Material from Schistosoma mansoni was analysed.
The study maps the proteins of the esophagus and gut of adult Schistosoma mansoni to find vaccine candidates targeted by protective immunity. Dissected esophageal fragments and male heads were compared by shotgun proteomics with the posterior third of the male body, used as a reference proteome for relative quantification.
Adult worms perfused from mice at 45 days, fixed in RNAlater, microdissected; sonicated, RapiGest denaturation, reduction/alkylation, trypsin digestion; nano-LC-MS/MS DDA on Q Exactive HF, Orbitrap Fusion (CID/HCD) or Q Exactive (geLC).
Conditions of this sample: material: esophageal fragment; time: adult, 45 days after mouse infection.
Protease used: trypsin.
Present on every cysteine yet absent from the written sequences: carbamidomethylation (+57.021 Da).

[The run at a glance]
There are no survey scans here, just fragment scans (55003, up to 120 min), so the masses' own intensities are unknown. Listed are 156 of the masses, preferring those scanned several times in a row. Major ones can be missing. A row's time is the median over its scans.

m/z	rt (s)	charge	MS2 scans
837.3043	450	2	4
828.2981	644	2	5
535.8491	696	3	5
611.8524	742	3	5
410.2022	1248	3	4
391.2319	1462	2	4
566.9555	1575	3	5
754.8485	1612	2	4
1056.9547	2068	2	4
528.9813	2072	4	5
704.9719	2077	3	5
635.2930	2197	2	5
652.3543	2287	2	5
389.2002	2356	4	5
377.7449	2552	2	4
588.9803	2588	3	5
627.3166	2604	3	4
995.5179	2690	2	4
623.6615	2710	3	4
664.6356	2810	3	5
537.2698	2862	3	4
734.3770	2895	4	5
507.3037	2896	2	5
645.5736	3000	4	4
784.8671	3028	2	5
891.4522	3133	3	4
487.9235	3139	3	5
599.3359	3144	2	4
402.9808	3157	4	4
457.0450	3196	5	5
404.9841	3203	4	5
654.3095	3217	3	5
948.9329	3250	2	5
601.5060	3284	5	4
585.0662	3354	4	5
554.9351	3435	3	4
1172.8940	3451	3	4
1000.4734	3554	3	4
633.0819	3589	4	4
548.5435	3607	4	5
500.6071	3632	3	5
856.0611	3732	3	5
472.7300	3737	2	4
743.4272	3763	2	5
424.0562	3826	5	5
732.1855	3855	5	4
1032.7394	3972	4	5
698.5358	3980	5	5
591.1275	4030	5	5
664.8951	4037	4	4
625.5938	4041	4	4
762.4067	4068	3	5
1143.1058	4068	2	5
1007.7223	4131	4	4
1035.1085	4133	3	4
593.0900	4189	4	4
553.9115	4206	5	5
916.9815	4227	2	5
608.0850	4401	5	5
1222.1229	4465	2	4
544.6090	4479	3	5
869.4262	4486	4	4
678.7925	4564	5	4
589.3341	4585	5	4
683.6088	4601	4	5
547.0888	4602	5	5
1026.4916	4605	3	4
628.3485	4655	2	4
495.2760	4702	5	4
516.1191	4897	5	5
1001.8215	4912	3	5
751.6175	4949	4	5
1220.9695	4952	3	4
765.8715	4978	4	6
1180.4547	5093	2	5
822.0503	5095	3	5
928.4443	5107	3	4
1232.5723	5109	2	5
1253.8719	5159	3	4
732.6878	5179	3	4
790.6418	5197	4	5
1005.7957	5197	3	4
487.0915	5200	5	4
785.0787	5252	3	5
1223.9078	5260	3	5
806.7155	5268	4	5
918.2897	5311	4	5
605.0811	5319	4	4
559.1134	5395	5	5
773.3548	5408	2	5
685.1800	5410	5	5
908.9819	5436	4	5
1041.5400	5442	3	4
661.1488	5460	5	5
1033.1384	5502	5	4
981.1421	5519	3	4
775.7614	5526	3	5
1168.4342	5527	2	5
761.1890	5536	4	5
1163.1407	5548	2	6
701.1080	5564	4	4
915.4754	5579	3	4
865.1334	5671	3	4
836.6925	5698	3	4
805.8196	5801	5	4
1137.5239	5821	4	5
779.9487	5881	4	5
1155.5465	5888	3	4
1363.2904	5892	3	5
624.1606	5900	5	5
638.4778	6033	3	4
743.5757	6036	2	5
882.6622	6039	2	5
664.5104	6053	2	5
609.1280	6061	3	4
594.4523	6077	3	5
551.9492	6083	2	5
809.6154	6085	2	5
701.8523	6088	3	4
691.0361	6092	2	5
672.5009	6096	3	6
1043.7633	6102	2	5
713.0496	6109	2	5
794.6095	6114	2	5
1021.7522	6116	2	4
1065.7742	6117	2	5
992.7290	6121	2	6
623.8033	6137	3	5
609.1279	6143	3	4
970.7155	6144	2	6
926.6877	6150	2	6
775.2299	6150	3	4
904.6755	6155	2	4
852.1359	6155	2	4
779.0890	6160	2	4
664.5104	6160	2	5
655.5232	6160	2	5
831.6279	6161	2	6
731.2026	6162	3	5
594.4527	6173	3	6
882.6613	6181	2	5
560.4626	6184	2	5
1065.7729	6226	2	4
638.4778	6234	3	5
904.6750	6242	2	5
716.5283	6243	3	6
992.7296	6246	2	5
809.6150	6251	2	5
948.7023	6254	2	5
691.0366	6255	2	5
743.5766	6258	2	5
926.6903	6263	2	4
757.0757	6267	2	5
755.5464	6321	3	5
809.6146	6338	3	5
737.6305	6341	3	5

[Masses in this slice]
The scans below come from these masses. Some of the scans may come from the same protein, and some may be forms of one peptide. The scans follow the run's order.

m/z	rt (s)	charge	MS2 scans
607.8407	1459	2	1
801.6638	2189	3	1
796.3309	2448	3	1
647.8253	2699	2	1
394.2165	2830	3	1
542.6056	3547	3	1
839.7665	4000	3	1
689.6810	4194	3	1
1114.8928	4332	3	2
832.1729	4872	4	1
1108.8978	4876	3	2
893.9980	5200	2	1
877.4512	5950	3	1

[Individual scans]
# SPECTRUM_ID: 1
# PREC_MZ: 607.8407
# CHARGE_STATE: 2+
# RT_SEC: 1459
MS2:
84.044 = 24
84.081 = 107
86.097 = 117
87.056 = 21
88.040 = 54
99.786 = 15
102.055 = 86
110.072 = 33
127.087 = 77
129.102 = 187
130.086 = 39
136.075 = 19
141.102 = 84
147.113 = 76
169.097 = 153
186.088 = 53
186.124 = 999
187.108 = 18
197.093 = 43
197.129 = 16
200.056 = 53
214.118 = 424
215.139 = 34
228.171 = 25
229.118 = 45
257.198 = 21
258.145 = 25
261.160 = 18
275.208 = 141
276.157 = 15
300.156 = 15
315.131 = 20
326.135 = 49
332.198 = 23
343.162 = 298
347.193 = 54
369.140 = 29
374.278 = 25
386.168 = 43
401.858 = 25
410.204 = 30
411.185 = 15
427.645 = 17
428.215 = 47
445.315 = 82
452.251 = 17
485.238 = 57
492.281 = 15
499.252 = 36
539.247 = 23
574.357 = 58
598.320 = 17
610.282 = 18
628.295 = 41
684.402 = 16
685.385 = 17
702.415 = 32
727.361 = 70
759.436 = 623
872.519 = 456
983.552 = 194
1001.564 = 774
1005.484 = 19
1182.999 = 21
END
Hits: {"NVELGQEAVKK": "firm, 99%"}
From: carbonyl reductase (NADPH) (G4VQT7)
Explained peaks: 147.113 = y1 | 275.208 = y2 | 374.278 = y3 | 445.315 = y4 | 574.357 = y5 | 702.415 = y6 | 759.436 = y7 | 872.519 = y8 | 1001.564 = y9 | 214.118 = b2 | 343.162 = b3 | 129.102 = y1-H2O | 130.086 = y1-NH3 | 257.198 = y2-H2O | 684.402 = y6-H2O | 685.385 = y6-NH3 | 983.552 = y9-H2O | 492.281 = y9-H2O++ | 197.093 = b2-NH3 | 326.135 = b3-NH3 | 87.056 = a1 | 186.124 = a2 | 186.088 = GQ internal | 228.171 = VK internal | 229.118 = VE internal | 300.156 = ELG internal | 315.131 = GQE internal | 386.168 = GQEA internal | 428.215 = ELGQ internal | 84.044 = imm. E-H2O | 84.081 = imm. K-NH3 | 86.097 = imm. L/I | 102.055 = imm. E

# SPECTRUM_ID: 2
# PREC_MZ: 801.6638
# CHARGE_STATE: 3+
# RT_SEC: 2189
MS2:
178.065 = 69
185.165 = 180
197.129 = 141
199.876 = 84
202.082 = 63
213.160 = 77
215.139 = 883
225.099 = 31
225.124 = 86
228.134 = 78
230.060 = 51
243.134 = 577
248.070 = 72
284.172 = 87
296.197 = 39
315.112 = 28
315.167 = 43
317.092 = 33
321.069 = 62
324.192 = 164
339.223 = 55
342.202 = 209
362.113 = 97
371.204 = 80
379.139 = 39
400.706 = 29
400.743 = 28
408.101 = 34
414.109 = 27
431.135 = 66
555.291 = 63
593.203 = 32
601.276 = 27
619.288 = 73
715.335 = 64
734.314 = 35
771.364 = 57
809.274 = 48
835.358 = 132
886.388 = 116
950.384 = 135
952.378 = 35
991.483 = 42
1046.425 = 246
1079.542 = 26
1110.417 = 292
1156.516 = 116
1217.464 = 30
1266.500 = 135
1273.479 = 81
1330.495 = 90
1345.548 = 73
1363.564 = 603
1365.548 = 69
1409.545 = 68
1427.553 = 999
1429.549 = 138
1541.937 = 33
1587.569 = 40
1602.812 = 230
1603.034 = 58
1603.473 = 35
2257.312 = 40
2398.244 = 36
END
Hits: {"EIVINSCCPGYCDTDM[Oxidation]TSHK": "firm, 99%"}
From: carbonyl reductase (NADPH) (G4VQT7)
Explained peaks: 284.172 = y2 | 371.204 = y3 | 619.288 = y5 | 734.314 = y6 | 835.358 = y7 | 950.384 = y8 | 1110.417 = y9 | 1273.479 = y10 | 1330.495 = y11 | 1427.553 = y12 | 1587.569 = y13 | 243.134 = b2 | 342.202 = b3 | 555.291 = y5-CH4SO | 601.276 = y5-H2O | 771.364 = y7-CH4SO | 886.388 = y8-CH4SO | 1046.425 = y9-CH4SO | 1266.500 = y11-CH4SO | 1363.564 = y12-CH4SO | 1409.545 = y12-H2O | 225.124 = b2-H2O | 324.192 = b3-H2O | 215.139 = a2 | 185.165 = IV-CO internal | 202.082 = NS internal | 213.160 = IV internal | 225.099 = SH internal | 228.134 = IN internal | 230.060 = SC-H2O internal | 248.070 = SC internal | 315.112 = CPG internal | 315.167 = INS internal | 321.069 = CC internal | 362.113 = NSC internal | 408.101 = SCC internal | 593.203 = PGYCD internal

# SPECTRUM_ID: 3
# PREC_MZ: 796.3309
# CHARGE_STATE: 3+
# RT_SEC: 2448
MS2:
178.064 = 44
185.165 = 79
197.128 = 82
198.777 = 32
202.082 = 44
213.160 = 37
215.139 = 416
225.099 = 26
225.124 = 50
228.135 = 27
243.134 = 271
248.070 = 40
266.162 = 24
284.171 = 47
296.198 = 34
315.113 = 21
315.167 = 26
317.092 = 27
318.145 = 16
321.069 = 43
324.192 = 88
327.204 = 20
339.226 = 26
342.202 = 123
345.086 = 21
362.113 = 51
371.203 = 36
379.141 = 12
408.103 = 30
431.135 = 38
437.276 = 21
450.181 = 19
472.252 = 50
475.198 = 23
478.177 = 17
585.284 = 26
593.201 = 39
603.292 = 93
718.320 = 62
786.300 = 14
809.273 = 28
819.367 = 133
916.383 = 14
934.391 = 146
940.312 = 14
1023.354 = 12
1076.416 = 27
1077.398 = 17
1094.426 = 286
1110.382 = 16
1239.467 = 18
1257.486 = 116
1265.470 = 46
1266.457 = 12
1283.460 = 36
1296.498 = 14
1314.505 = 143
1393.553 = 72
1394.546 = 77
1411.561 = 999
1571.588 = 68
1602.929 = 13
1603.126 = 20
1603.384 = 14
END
Relative to scan 2, the neutral mass is about 16.00 Da lighter. Recurring here: that scan's b2, b3, y2 and y3. Moved by the same mass: that scan's y5 to 603.292, y6 to 718.320, y7 to 819.367, y8 to 934.391, y9 to 1094.426.
Hits: {"EIVINSCCPGYCDTDMTSHK": "firm, 99%"}
From: carbonyl reductase (NADPH) (G4VQT7)
Explained peaks: 284.171 = y2 | 371.203 = y3 | 472.252 = y4 | 603.292 = y5 | 718.320 = y6 | 819.367 = y7 | 934.391 = y8 | 1094.426 = y9 | 1257.486 = y10 | 1314.505 = y11 | 1411.561 = y12 | 1571.588 = y13 | 786.300 = y13++ | 243.134 = b2 | 342.202 = b3 | 266.162 = y2-H2O | 585.284 = y5-H2O | 916.383 = y8-H2O | 1076.416 = y9-H2O | 1077.398 = y9-NH3 | 1239.467 = y10-H2O | 1296.498 = y11-H2O | 1393.553 = y12-H2O | 1394.546 = y12-NH3 | 225.124 = b2-H2O | 324.192 = b3-H2O | 437.276 = b4-H2O | 215.139 = a2 | 185.165 = IV-CO internal | 202.082 = NS internal | 213.160 = IV internal | 225.099 = SH internal | 228.135 = IN internal | 248.070 = SC internal | 315.113 = CPG internal | 315.167 = INS internal | 318.145 = PGY internal | 321.069 = CC internal | 327.204 = VIN internal | 362.113 = NSC internal | 408.103 = SCC internal | 475.198 = INSC internal | 478.177 = CPGY internal | 593.201 = PGYCD internal

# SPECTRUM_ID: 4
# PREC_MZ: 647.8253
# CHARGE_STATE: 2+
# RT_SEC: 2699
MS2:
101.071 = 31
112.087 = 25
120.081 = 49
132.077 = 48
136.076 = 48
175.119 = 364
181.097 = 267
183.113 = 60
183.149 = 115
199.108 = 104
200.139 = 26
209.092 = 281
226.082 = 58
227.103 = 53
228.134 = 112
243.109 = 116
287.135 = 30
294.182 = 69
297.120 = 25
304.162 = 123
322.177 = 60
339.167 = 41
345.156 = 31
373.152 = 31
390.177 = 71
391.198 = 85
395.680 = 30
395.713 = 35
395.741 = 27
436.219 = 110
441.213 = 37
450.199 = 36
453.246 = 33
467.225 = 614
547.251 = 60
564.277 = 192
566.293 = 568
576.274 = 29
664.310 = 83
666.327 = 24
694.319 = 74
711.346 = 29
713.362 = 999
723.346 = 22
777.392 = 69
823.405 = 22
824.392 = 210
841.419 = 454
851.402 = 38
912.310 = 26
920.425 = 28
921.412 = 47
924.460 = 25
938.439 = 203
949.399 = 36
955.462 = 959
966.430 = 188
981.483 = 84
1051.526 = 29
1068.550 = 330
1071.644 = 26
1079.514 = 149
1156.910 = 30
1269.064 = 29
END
Hits: {"EPINQFVYER": "firm, 99%"}
From: carbonyl reductase (NADPH) (G4VQT7)
Explained peaks: 175.119 = y1 | 304.162 = y2 | 467.225 = y3 | 566.293 = y4 | 713.362 = y5 | 841.419 = y6 | 955.462 = y7 | 1068.550 = y8 | 227.103 = b2 | 287.135 = y2-NH3 | 450.199 = y3-NH3 | 823.405 = y6-H2O | 824.392 = y6-NH3 | 938.439 = y7-NH3 | 1051.526 = y8-NH3 | 209.092 = b2-H2O | 322.177 = b3-H2O | 436.219 = b4-H2O | 564.277 = b5-H2O | 711.346 = b6-H2O | 199.108 = a2 | 200.139 = IN-CO internal | 228.134 = IN internal | 243.109 = NQ internal | 390.177 = NQF internal | 453.246 = PINQ internal | 101.071 = imm. Q | 112.087 = imm. R-NH3 | 120.081 = imm. F | 136.076 = imm. Y
Another precursor seems to contribute: EGQGFISAAEMR (2+), giving 664.310 = y6 | 777.392 = y7 | 924.460 = y8 | 981.483 = y9

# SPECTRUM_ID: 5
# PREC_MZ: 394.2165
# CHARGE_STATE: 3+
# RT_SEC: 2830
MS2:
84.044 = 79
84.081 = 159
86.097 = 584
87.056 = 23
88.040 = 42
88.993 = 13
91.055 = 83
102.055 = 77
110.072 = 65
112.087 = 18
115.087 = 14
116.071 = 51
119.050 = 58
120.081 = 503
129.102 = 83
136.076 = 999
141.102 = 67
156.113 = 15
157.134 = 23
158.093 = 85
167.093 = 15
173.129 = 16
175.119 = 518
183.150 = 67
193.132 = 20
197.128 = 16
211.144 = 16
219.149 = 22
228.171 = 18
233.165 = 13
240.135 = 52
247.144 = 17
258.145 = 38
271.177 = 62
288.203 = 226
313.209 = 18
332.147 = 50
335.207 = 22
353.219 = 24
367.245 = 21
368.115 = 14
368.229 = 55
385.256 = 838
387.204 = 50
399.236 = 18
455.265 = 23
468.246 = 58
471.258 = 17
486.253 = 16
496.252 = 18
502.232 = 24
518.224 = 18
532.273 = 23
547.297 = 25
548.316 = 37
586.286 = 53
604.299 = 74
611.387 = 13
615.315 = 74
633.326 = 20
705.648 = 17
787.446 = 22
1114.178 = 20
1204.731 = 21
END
Hits: {"EKLDFYPLR": "firm, 99%"}
From: ATP-diphosphohydrolase 1 (ATPDase1, Q7YTA4)
Explained peaks: 175.119 = y1 | 288.203 = y2 | 385.256 = y3 | 193.132 = y3++ | 548.316 = y4 | 258.145 = b2 | 486.253 = b4 | 633.326 = b5 | 158.093 = y1-NH3 | 271.177 = y2-NH3 | 367.245 = y3-H2O | 368.229 = y3-NH3 | 240.135 = b2-H2O | 353.219 = b3-H2O | 468.246 = b4-H2O | 615.315 = b5-H2O | 102.055 = a1 | 183.150 = PL-CO internal | 211.144 = PL internal | 84.044 = imm. E-H2O | 84.081 = imm. K-NH3 | 86.097 = imm. L/I | 88.040 = imm. D | 112.087 = imm. R-NH3 | 120.081 = imm. F | 136.076 = imm. Y

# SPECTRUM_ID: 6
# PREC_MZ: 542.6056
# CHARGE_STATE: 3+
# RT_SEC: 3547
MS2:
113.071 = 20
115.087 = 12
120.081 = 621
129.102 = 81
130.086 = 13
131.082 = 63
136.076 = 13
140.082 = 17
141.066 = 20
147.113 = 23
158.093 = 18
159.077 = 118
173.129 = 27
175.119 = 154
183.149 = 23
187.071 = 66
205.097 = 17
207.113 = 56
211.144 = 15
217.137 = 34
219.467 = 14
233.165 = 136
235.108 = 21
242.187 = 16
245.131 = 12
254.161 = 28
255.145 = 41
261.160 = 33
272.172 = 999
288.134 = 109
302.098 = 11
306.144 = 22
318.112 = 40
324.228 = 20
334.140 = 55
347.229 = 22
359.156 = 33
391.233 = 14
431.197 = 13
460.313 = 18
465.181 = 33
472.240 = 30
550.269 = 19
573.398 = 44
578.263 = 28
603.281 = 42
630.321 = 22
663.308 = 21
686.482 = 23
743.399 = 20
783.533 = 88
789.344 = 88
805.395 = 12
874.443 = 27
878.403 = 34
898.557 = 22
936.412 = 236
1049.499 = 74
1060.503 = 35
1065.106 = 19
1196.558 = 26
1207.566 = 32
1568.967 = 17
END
Hits: {"ASFIFGEMLKDDPR": "firm, 99%"}
From: carbonyl reductase (NADPH) (G4VQT7)
Explained peaks: 175.119 = y1 | 272.172 = y2 | 630.321 = y5 | 743.399 = y6 | 874.443 = y7 | 1060.503 = y9 | 1207.566 = y10 | 159.077 = b2 | 306.144 = b3 | 158.093 = y1-NH3 | 254.161 = y2-H2O | 255.145 = y2-NH3 | 141.066 = b2-H2O | 288.134 = b3-H2O | 131.082 = a2 | 205.097 = FG internal | 207.113 = SF-CO internal | 217.137 = ML-CO internal | 233.165 = FI-CO internal | 235.108 = SF internal | 242.187 = LK internal | 245.131 = ML internal | 261.160 = FI internal | 318.112 = GEM internal | 334.140 = FGE internal | 359.156 = KDD internal | 431.197 = GEML internal | 465.181 = FGEM internal | 472.240 = LKDD internal | 120.081 = imm. F
Another precursor seems to contribute: DADPILISLK (2+), giving 147.113 = y1 | 187.071 = b2 | 302.098 = b3 | 347.229 = y3 | 460.313 = y4 | 573.398 = y5 | 686.482 = y6 | 783.533 = y7 | 898.557 = y8

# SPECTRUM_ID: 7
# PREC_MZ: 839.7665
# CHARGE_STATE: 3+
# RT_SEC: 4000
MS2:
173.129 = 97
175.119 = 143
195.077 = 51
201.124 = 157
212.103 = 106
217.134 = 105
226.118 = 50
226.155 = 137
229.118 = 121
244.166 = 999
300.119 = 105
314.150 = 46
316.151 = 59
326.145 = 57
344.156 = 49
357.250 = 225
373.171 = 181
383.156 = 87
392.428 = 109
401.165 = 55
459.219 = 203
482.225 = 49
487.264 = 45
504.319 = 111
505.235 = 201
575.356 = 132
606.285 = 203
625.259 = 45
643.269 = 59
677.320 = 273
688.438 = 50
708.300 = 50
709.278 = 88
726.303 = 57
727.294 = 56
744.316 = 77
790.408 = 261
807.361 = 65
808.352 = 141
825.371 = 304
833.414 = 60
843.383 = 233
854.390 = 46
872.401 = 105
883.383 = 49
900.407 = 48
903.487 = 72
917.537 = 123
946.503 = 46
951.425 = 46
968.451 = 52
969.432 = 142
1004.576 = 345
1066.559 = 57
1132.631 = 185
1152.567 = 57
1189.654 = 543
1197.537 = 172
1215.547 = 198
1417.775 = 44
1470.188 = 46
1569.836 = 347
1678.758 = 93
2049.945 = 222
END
Hits: {"QTNPSDTVGSLDLGGASTQIAFIPK": "firm, 99%"}
From: ATP-diphosphohydrolase 1 (ATPDase1, Q7YTA4)
Explained peaks: 244.166 = y2 | 357.250 = y3 | 504.319 = y4 | 575.356 = y5 | 688.438 = y6 | 917.537 = y8 | 1004.576 = y9 | 1132.631 = y11 | 1189.654 = y12 | 1417.775 = y14 | 344.156 = b3 | 643.269 = b6 | 744.316 = b7 | 843.383 = b8 | 900.407 = b9 | 1215.547 = b12 | 226.155 = y2-H2O | 212.103 = b2-H2O | 326.145 = b3-H2O | 625.259 = b6-H2O | 726.303 = b7-H2O | 727.294 = b7-NH3 | 825.371 = b8-H2O | 883.383 = b9-NH3 | 969.432 = b10-H2O | 1197.537 = b12-H2O | 173.129 = TV-CO internal | 201.124 = TV internal | 229.118 = LD internal | 300.119 = PSD internal | 316.151 = DTV internal | 373.171 = DTVG internal | 401.165 = PSDT internal

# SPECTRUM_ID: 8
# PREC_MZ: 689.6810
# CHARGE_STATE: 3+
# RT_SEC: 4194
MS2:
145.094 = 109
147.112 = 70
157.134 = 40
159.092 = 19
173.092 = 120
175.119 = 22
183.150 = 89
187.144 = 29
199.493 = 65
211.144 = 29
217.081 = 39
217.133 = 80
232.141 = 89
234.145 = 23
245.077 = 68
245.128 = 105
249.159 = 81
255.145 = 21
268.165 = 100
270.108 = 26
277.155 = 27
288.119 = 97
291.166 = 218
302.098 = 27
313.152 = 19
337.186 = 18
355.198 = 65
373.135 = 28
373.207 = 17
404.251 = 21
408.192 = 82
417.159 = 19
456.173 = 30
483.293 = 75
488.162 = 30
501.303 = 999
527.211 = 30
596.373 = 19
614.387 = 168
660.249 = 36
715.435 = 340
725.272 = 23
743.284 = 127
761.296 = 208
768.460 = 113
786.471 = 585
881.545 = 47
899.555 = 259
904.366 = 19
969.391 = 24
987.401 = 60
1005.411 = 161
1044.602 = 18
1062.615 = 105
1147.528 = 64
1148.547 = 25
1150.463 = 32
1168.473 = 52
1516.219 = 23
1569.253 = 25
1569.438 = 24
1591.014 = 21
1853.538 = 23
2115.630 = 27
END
Hits: {"TADEGADTPFYLATLPIGSK": "firm, 99%"}
From: carbonyl reductase (NADPH) (G4VQT7)
Explained peaks: 147.112 = y1 | 234.145 = y2 | 291.166 = y3 | 404.251 = y4 | 501.303 = y5 | 614.387 = y6 | 715.435 = y7 | 786.471 = y8 | 899.555 = y9 | 1062.615 = y10 | 173.092 = b2 | 288.119 = b3 | 417.159 = b4 | 660.249 = b7 | 761.296 = b8 | 1005.411 = b10 | 1168.473 = b11 | 483.293 = y5-H2O | 596.373 = y6-H2O | 768.460 = y8-H2O | 881.545 = y9-H2O | 1044.602 = y10-H2O | 270.108 = b3-H2O | 456.173 = b5-H2O | 527.211 = b6-H2O | 743.284 = b8-H2O | 987.401 = b10-H2O | 1150.463 = b11-H2O | 183.150 = LP-CO internal | 211.144 = LP internal | 217.081 = DT internal | 217.133 = PF-CO internal | 245.077 = DE internal | 245.128 = PF internal | 249.159 = YL-CO internal | 268.165 = PIG internal | 277.155 = YL internal | 302.098 = DEG internal | 355.198 = PIGS internal | 373.135 = ADEG internal | 408.192 = PFY internal

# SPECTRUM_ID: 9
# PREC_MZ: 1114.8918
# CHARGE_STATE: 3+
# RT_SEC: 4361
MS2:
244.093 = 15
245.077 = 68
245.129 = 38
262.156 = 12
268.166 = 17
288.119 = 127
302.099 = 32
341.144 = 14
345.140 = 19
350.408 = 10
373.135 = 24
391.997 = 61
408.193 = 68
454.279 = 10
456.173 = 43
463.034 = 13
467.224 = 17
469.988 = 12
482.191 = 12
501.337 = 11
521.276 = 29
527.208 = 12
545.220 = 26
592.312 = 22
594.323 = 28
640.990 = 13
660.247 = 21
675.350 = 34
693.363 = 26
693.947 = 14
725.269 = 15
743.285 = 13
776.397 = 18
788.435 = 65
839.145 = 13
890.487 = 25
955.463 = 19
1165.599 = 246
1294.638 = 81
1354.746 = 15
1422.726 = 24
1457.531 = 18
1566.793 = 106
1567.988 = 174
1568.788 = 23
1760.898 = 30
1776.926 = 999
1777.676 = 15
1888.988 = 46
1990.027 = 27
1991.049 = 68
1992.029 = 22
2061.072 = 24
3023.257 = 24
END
Against scan 8, the neutral mass is about 1275.63 Da heavier. Shared peaks include scan 8's b3 and b7. Moved by the same mass: that scan's y1 to 1422.726 (y11 here), y3 to 1566.793 (y13 here), y5 to 1776.926 (y15 here), y7 to 1991.049 (y17 here).
Hits: {"TADEGADTPFYLATLPIGSKEPINQFVYER": "good, 90%"}
From: carbonyl reductase (NADPH) (G4VQT7)
Explained peaks: 467.224 = y3 | 955.463 = y7 | 1165.599 = y9 | 1294.638 = y10 | 1422.726 = y11 | 1566.793 = y13 | 1776.926 = y15 | 1991.049 = y17 | 288.119 = b3 | 545.220 = b6 | 660.247 = b7 | 456.173 = b5-H2O | 527.208 = b6-H2O | 743.285 = b8-H2O | 244.093 = GAD internal | 245.077 = DE internal | 245.129 = PF internal | 268.166 = PIG internal | 302.099 = DEG internal | 345.140 = GADT internal | 373.135 = ADEG internal | 408.193 = PFY internal | 521.276 = PFYL internal | 592.312 = PFYLA internal | 693.363 = PFYLAT internal

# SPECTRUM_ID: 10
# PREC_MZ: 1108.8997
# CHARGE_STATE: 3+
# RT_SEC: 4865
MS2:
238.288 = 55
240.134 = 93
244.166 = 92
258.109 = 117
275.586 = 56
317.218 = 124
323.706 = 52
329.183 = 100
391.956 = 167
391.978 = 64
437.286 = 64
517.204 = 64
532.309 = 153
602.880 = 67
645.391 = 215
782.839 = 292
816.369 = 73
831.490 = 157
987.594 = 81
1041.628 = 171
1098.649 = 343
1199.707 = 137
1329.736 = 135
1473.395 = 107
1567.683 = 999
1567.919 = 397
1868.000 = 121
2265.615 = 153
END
Hits: {"TNLTEEELYEIEKQEFETGPLSVLTNAVK": "good, 90%"}
From: Small nuclear ribonucleoprotein Sm D2 (G4VT90)
Explained peaks: 317.218 = y3 | 532.309 = y5 | 645.391 = y6 | 831.490 = y8 | 1041.628 = y10 | 1098.649 = y11 | 1199.707 = y12 | 329.183 = b3

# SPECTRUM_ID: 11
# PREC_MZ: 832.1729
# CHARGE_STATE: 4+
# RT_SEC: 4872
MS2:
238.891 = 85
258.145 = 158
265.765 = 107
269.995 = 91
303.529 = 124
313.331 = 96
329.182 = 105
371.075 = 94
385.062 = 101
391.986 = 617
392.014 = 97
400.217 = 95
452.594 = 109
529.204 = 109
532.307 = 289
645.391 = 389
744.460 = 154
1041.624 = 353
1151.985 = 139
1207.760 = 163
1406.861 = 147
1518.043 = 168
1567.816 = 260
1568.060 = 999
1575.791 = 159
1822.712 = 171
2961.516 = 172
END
Hits: {"TNLTEEELYEIEKQEFETGPLSVLTNAVK via the M+1 peak": "tentative, 55%", "another sequence or form": "tentative, 45%"}
From: Small nuclear ribonucleoprotein Sm D2 (G4VT90), if the peptide is right
Explained peaks: 532.307 = y5 | 645.391 = y6 | 744.460 = y7 | 1041.624 = y10 | 329.182 = b3 | 258.145 = y5-NH3++ | 400.217 = LTNA internal

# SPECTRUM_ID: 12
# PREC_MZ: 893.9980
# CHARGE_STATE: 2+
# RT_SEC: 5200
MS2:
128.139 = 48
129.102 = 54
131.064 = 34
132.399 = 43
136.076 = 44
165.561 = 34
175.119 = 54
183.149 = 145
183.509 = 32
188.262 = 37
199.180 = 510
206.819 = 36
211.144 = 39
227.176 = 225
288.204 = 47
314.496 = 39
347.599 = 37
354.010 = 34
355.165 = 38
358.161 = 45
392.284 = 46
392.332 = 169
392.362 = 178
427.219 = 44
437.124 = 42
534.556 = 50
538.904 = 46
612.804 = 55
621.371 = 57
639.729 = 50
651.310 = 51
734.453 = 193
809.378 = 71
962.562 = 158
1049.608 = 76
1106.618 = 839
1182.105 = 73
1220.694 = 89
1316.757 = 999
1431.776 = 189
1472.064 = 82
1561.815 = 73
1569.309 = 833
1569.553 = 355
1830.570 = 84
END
Hits: {"LIEDPLGSLDLFSVIR": "firm, 99%"}
From: ATP-diphosphohydrolase 1 (ATPDase1, Q7YTA4)
Explained peaks: 175.119 = y1 | 288.204 = y2 | 621.371 = y5 | 734.453 = y6 | 962.562 = y8 | 1049.608 = y9 | 1106.618 = y10 | 1316.757 = y12 | 1431.776 = y13 | 227.176 = b2 | 199.180 = a2 | 183.149 = PL-CO internal | 211.144 = PL internal | 358.161 = IED internal

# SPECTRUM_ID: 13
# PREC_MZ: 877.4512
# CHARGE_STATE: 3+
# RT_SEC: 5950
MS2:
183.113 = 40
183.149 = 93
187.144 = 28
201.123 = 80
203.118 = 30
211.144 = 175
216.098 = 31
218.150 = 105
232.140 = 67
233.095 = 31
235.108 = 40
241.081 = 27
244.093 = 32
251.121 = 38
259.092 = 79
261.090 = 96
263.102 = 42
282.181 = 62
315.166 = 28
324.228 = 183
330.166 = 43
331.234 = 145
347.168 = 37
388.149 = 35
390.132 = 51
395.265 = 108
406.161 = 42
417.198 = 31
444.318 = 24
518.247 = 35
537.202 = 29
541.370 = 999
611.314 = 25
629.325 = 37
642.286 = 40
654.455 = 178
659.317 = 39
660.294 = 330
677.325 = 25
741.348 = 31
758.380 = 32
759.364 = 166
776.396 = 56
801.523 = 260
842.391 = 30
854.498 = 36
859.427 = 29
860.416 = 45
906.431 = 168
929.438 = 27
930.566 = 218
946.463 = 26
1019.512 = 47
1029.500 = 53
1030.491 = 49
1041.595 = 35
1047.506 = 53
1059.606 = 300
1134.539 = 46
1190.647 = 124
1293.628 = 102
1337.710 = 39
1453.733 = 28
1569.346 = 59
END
Hits: {"VTVNTNFTSTIDFMEEFIPLLAK": "firm, 99%"}
From: carbonyl reductase (NADPH) (G4VQT7)
Explained peaks: 218.150 = y2 | 331.234 = y3 | 444.318 = y4 | 541.370 = y5 | 654.455 = y6 | 801.523 = y7 | 930.566 = y8 | 1059.606 = y9 | 1190.647 = y10 | 1337.710 = y11 | 201.123 = b2 | 629.325 = b6 | 776.396 = b7 | 1293.628 = b12 | 1041.595 = y9-H2O | 183.113 = b2-H2O | 282.181 = b3-H2O | 611.314 = b6-H2O | 758.380 = b7-H2O | 759.364 = b7-NH3 | 859.427 = b8-H2O | 860.416 = b8-NH3 | 946.463 = b9-H2O | 1047.506 = b10-H2O | 183.149 = IP-CO internal | 211.144 = IP internal | 216.098 = NT internal | 233.095 = ME-CO internal | 235.108 = DF-CO internal | 241.081 = EE-H2O internal | 259.092 = EE internal | 261.090 = ME internal | 263.102 = DF internal | 315.166 = TVN internal | 324.228 = IPL internal | 330.166 = TID internal | 388.149 = EEF-H2O internal | 390.132 = MEE internal | 395.265 = PLLA internal | 406.161 = EEF internal | 417.198 = STID internal | 537.202 = FMEE internal

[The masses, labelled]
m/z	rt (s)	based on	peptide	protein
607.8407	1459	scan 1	NVELGQEAVKK	carbonyl reductase (NADPH) (G4VQT7)
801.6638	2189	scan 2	EIVINSCCPGYCDTDM[Oxidation]TSHK	carbonyl reductase (NADPH) (G4VQT7)
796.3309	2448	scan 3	EIVINSCCPGYCDTDMTSHK	carbonyl reductase (NADPH) (G4VQT7)
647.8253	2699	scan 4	EPINQFVYER	carbonyl reductase (NADPH) (G4VQT7)
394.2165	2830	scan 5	EKLDFYPLR	ATPDase1
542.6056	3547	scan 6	ASFIFGEMLKDDPR	carbonyl reductase (NADPH) (G4VQT7)
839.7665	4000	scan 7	QTNPSDTVGSLDLGGASTQIAFIPK	ATPDase1
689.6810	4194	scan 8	TADEGADTPFYLATLPIGSK	carbonyl reductase (NADPH) (G4VQT7)
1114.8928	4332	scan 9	TADEGADTPFYLATLPIGSKEPINQFVYER	carbonyl reductase (NADPH) (G4VQT7)
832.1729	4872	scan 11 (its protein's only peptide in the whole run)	TNLTEEELYEIEKQEFETGPLSVLTNAVK via the M+1 peak (uncertain)	Small nuclear ribonucleoprotein Sm D2 (G4VT90), if the peptide is right (rests on one peptide)
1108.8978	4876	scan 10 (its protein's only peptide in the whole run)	TNLTEEELYEIEKQEFETGPLSVLTNAVK	Small nuclear ribonucleoprotein Sm D2 (G4VT90) (rests on one peptide)
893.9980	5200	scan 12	LIEDPLGSLDLFSVIR	ATPDase1
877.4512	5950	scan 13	VTVNTNFTSTIDFMEEFIPLLAK	carbonyl reductase (NADPH) (G4VQT7)

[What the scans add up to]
- Scans 1, 2, 3, 4, 6, 8, 9 and 13: 7 peptides of carbonyl reductase (NADPH) (G4VQT7). These scans cover residues 39-49, 110-132, 204-237 and 241-270 of its 277 residues.
- Scans 5, 7 and 12: 3 peptides of ATP-diphosphohydrolase 1 (ATPDase1, Q7YTA4). These scans cover residues 161-176, 221-245 and 253-261 of its 544 residues.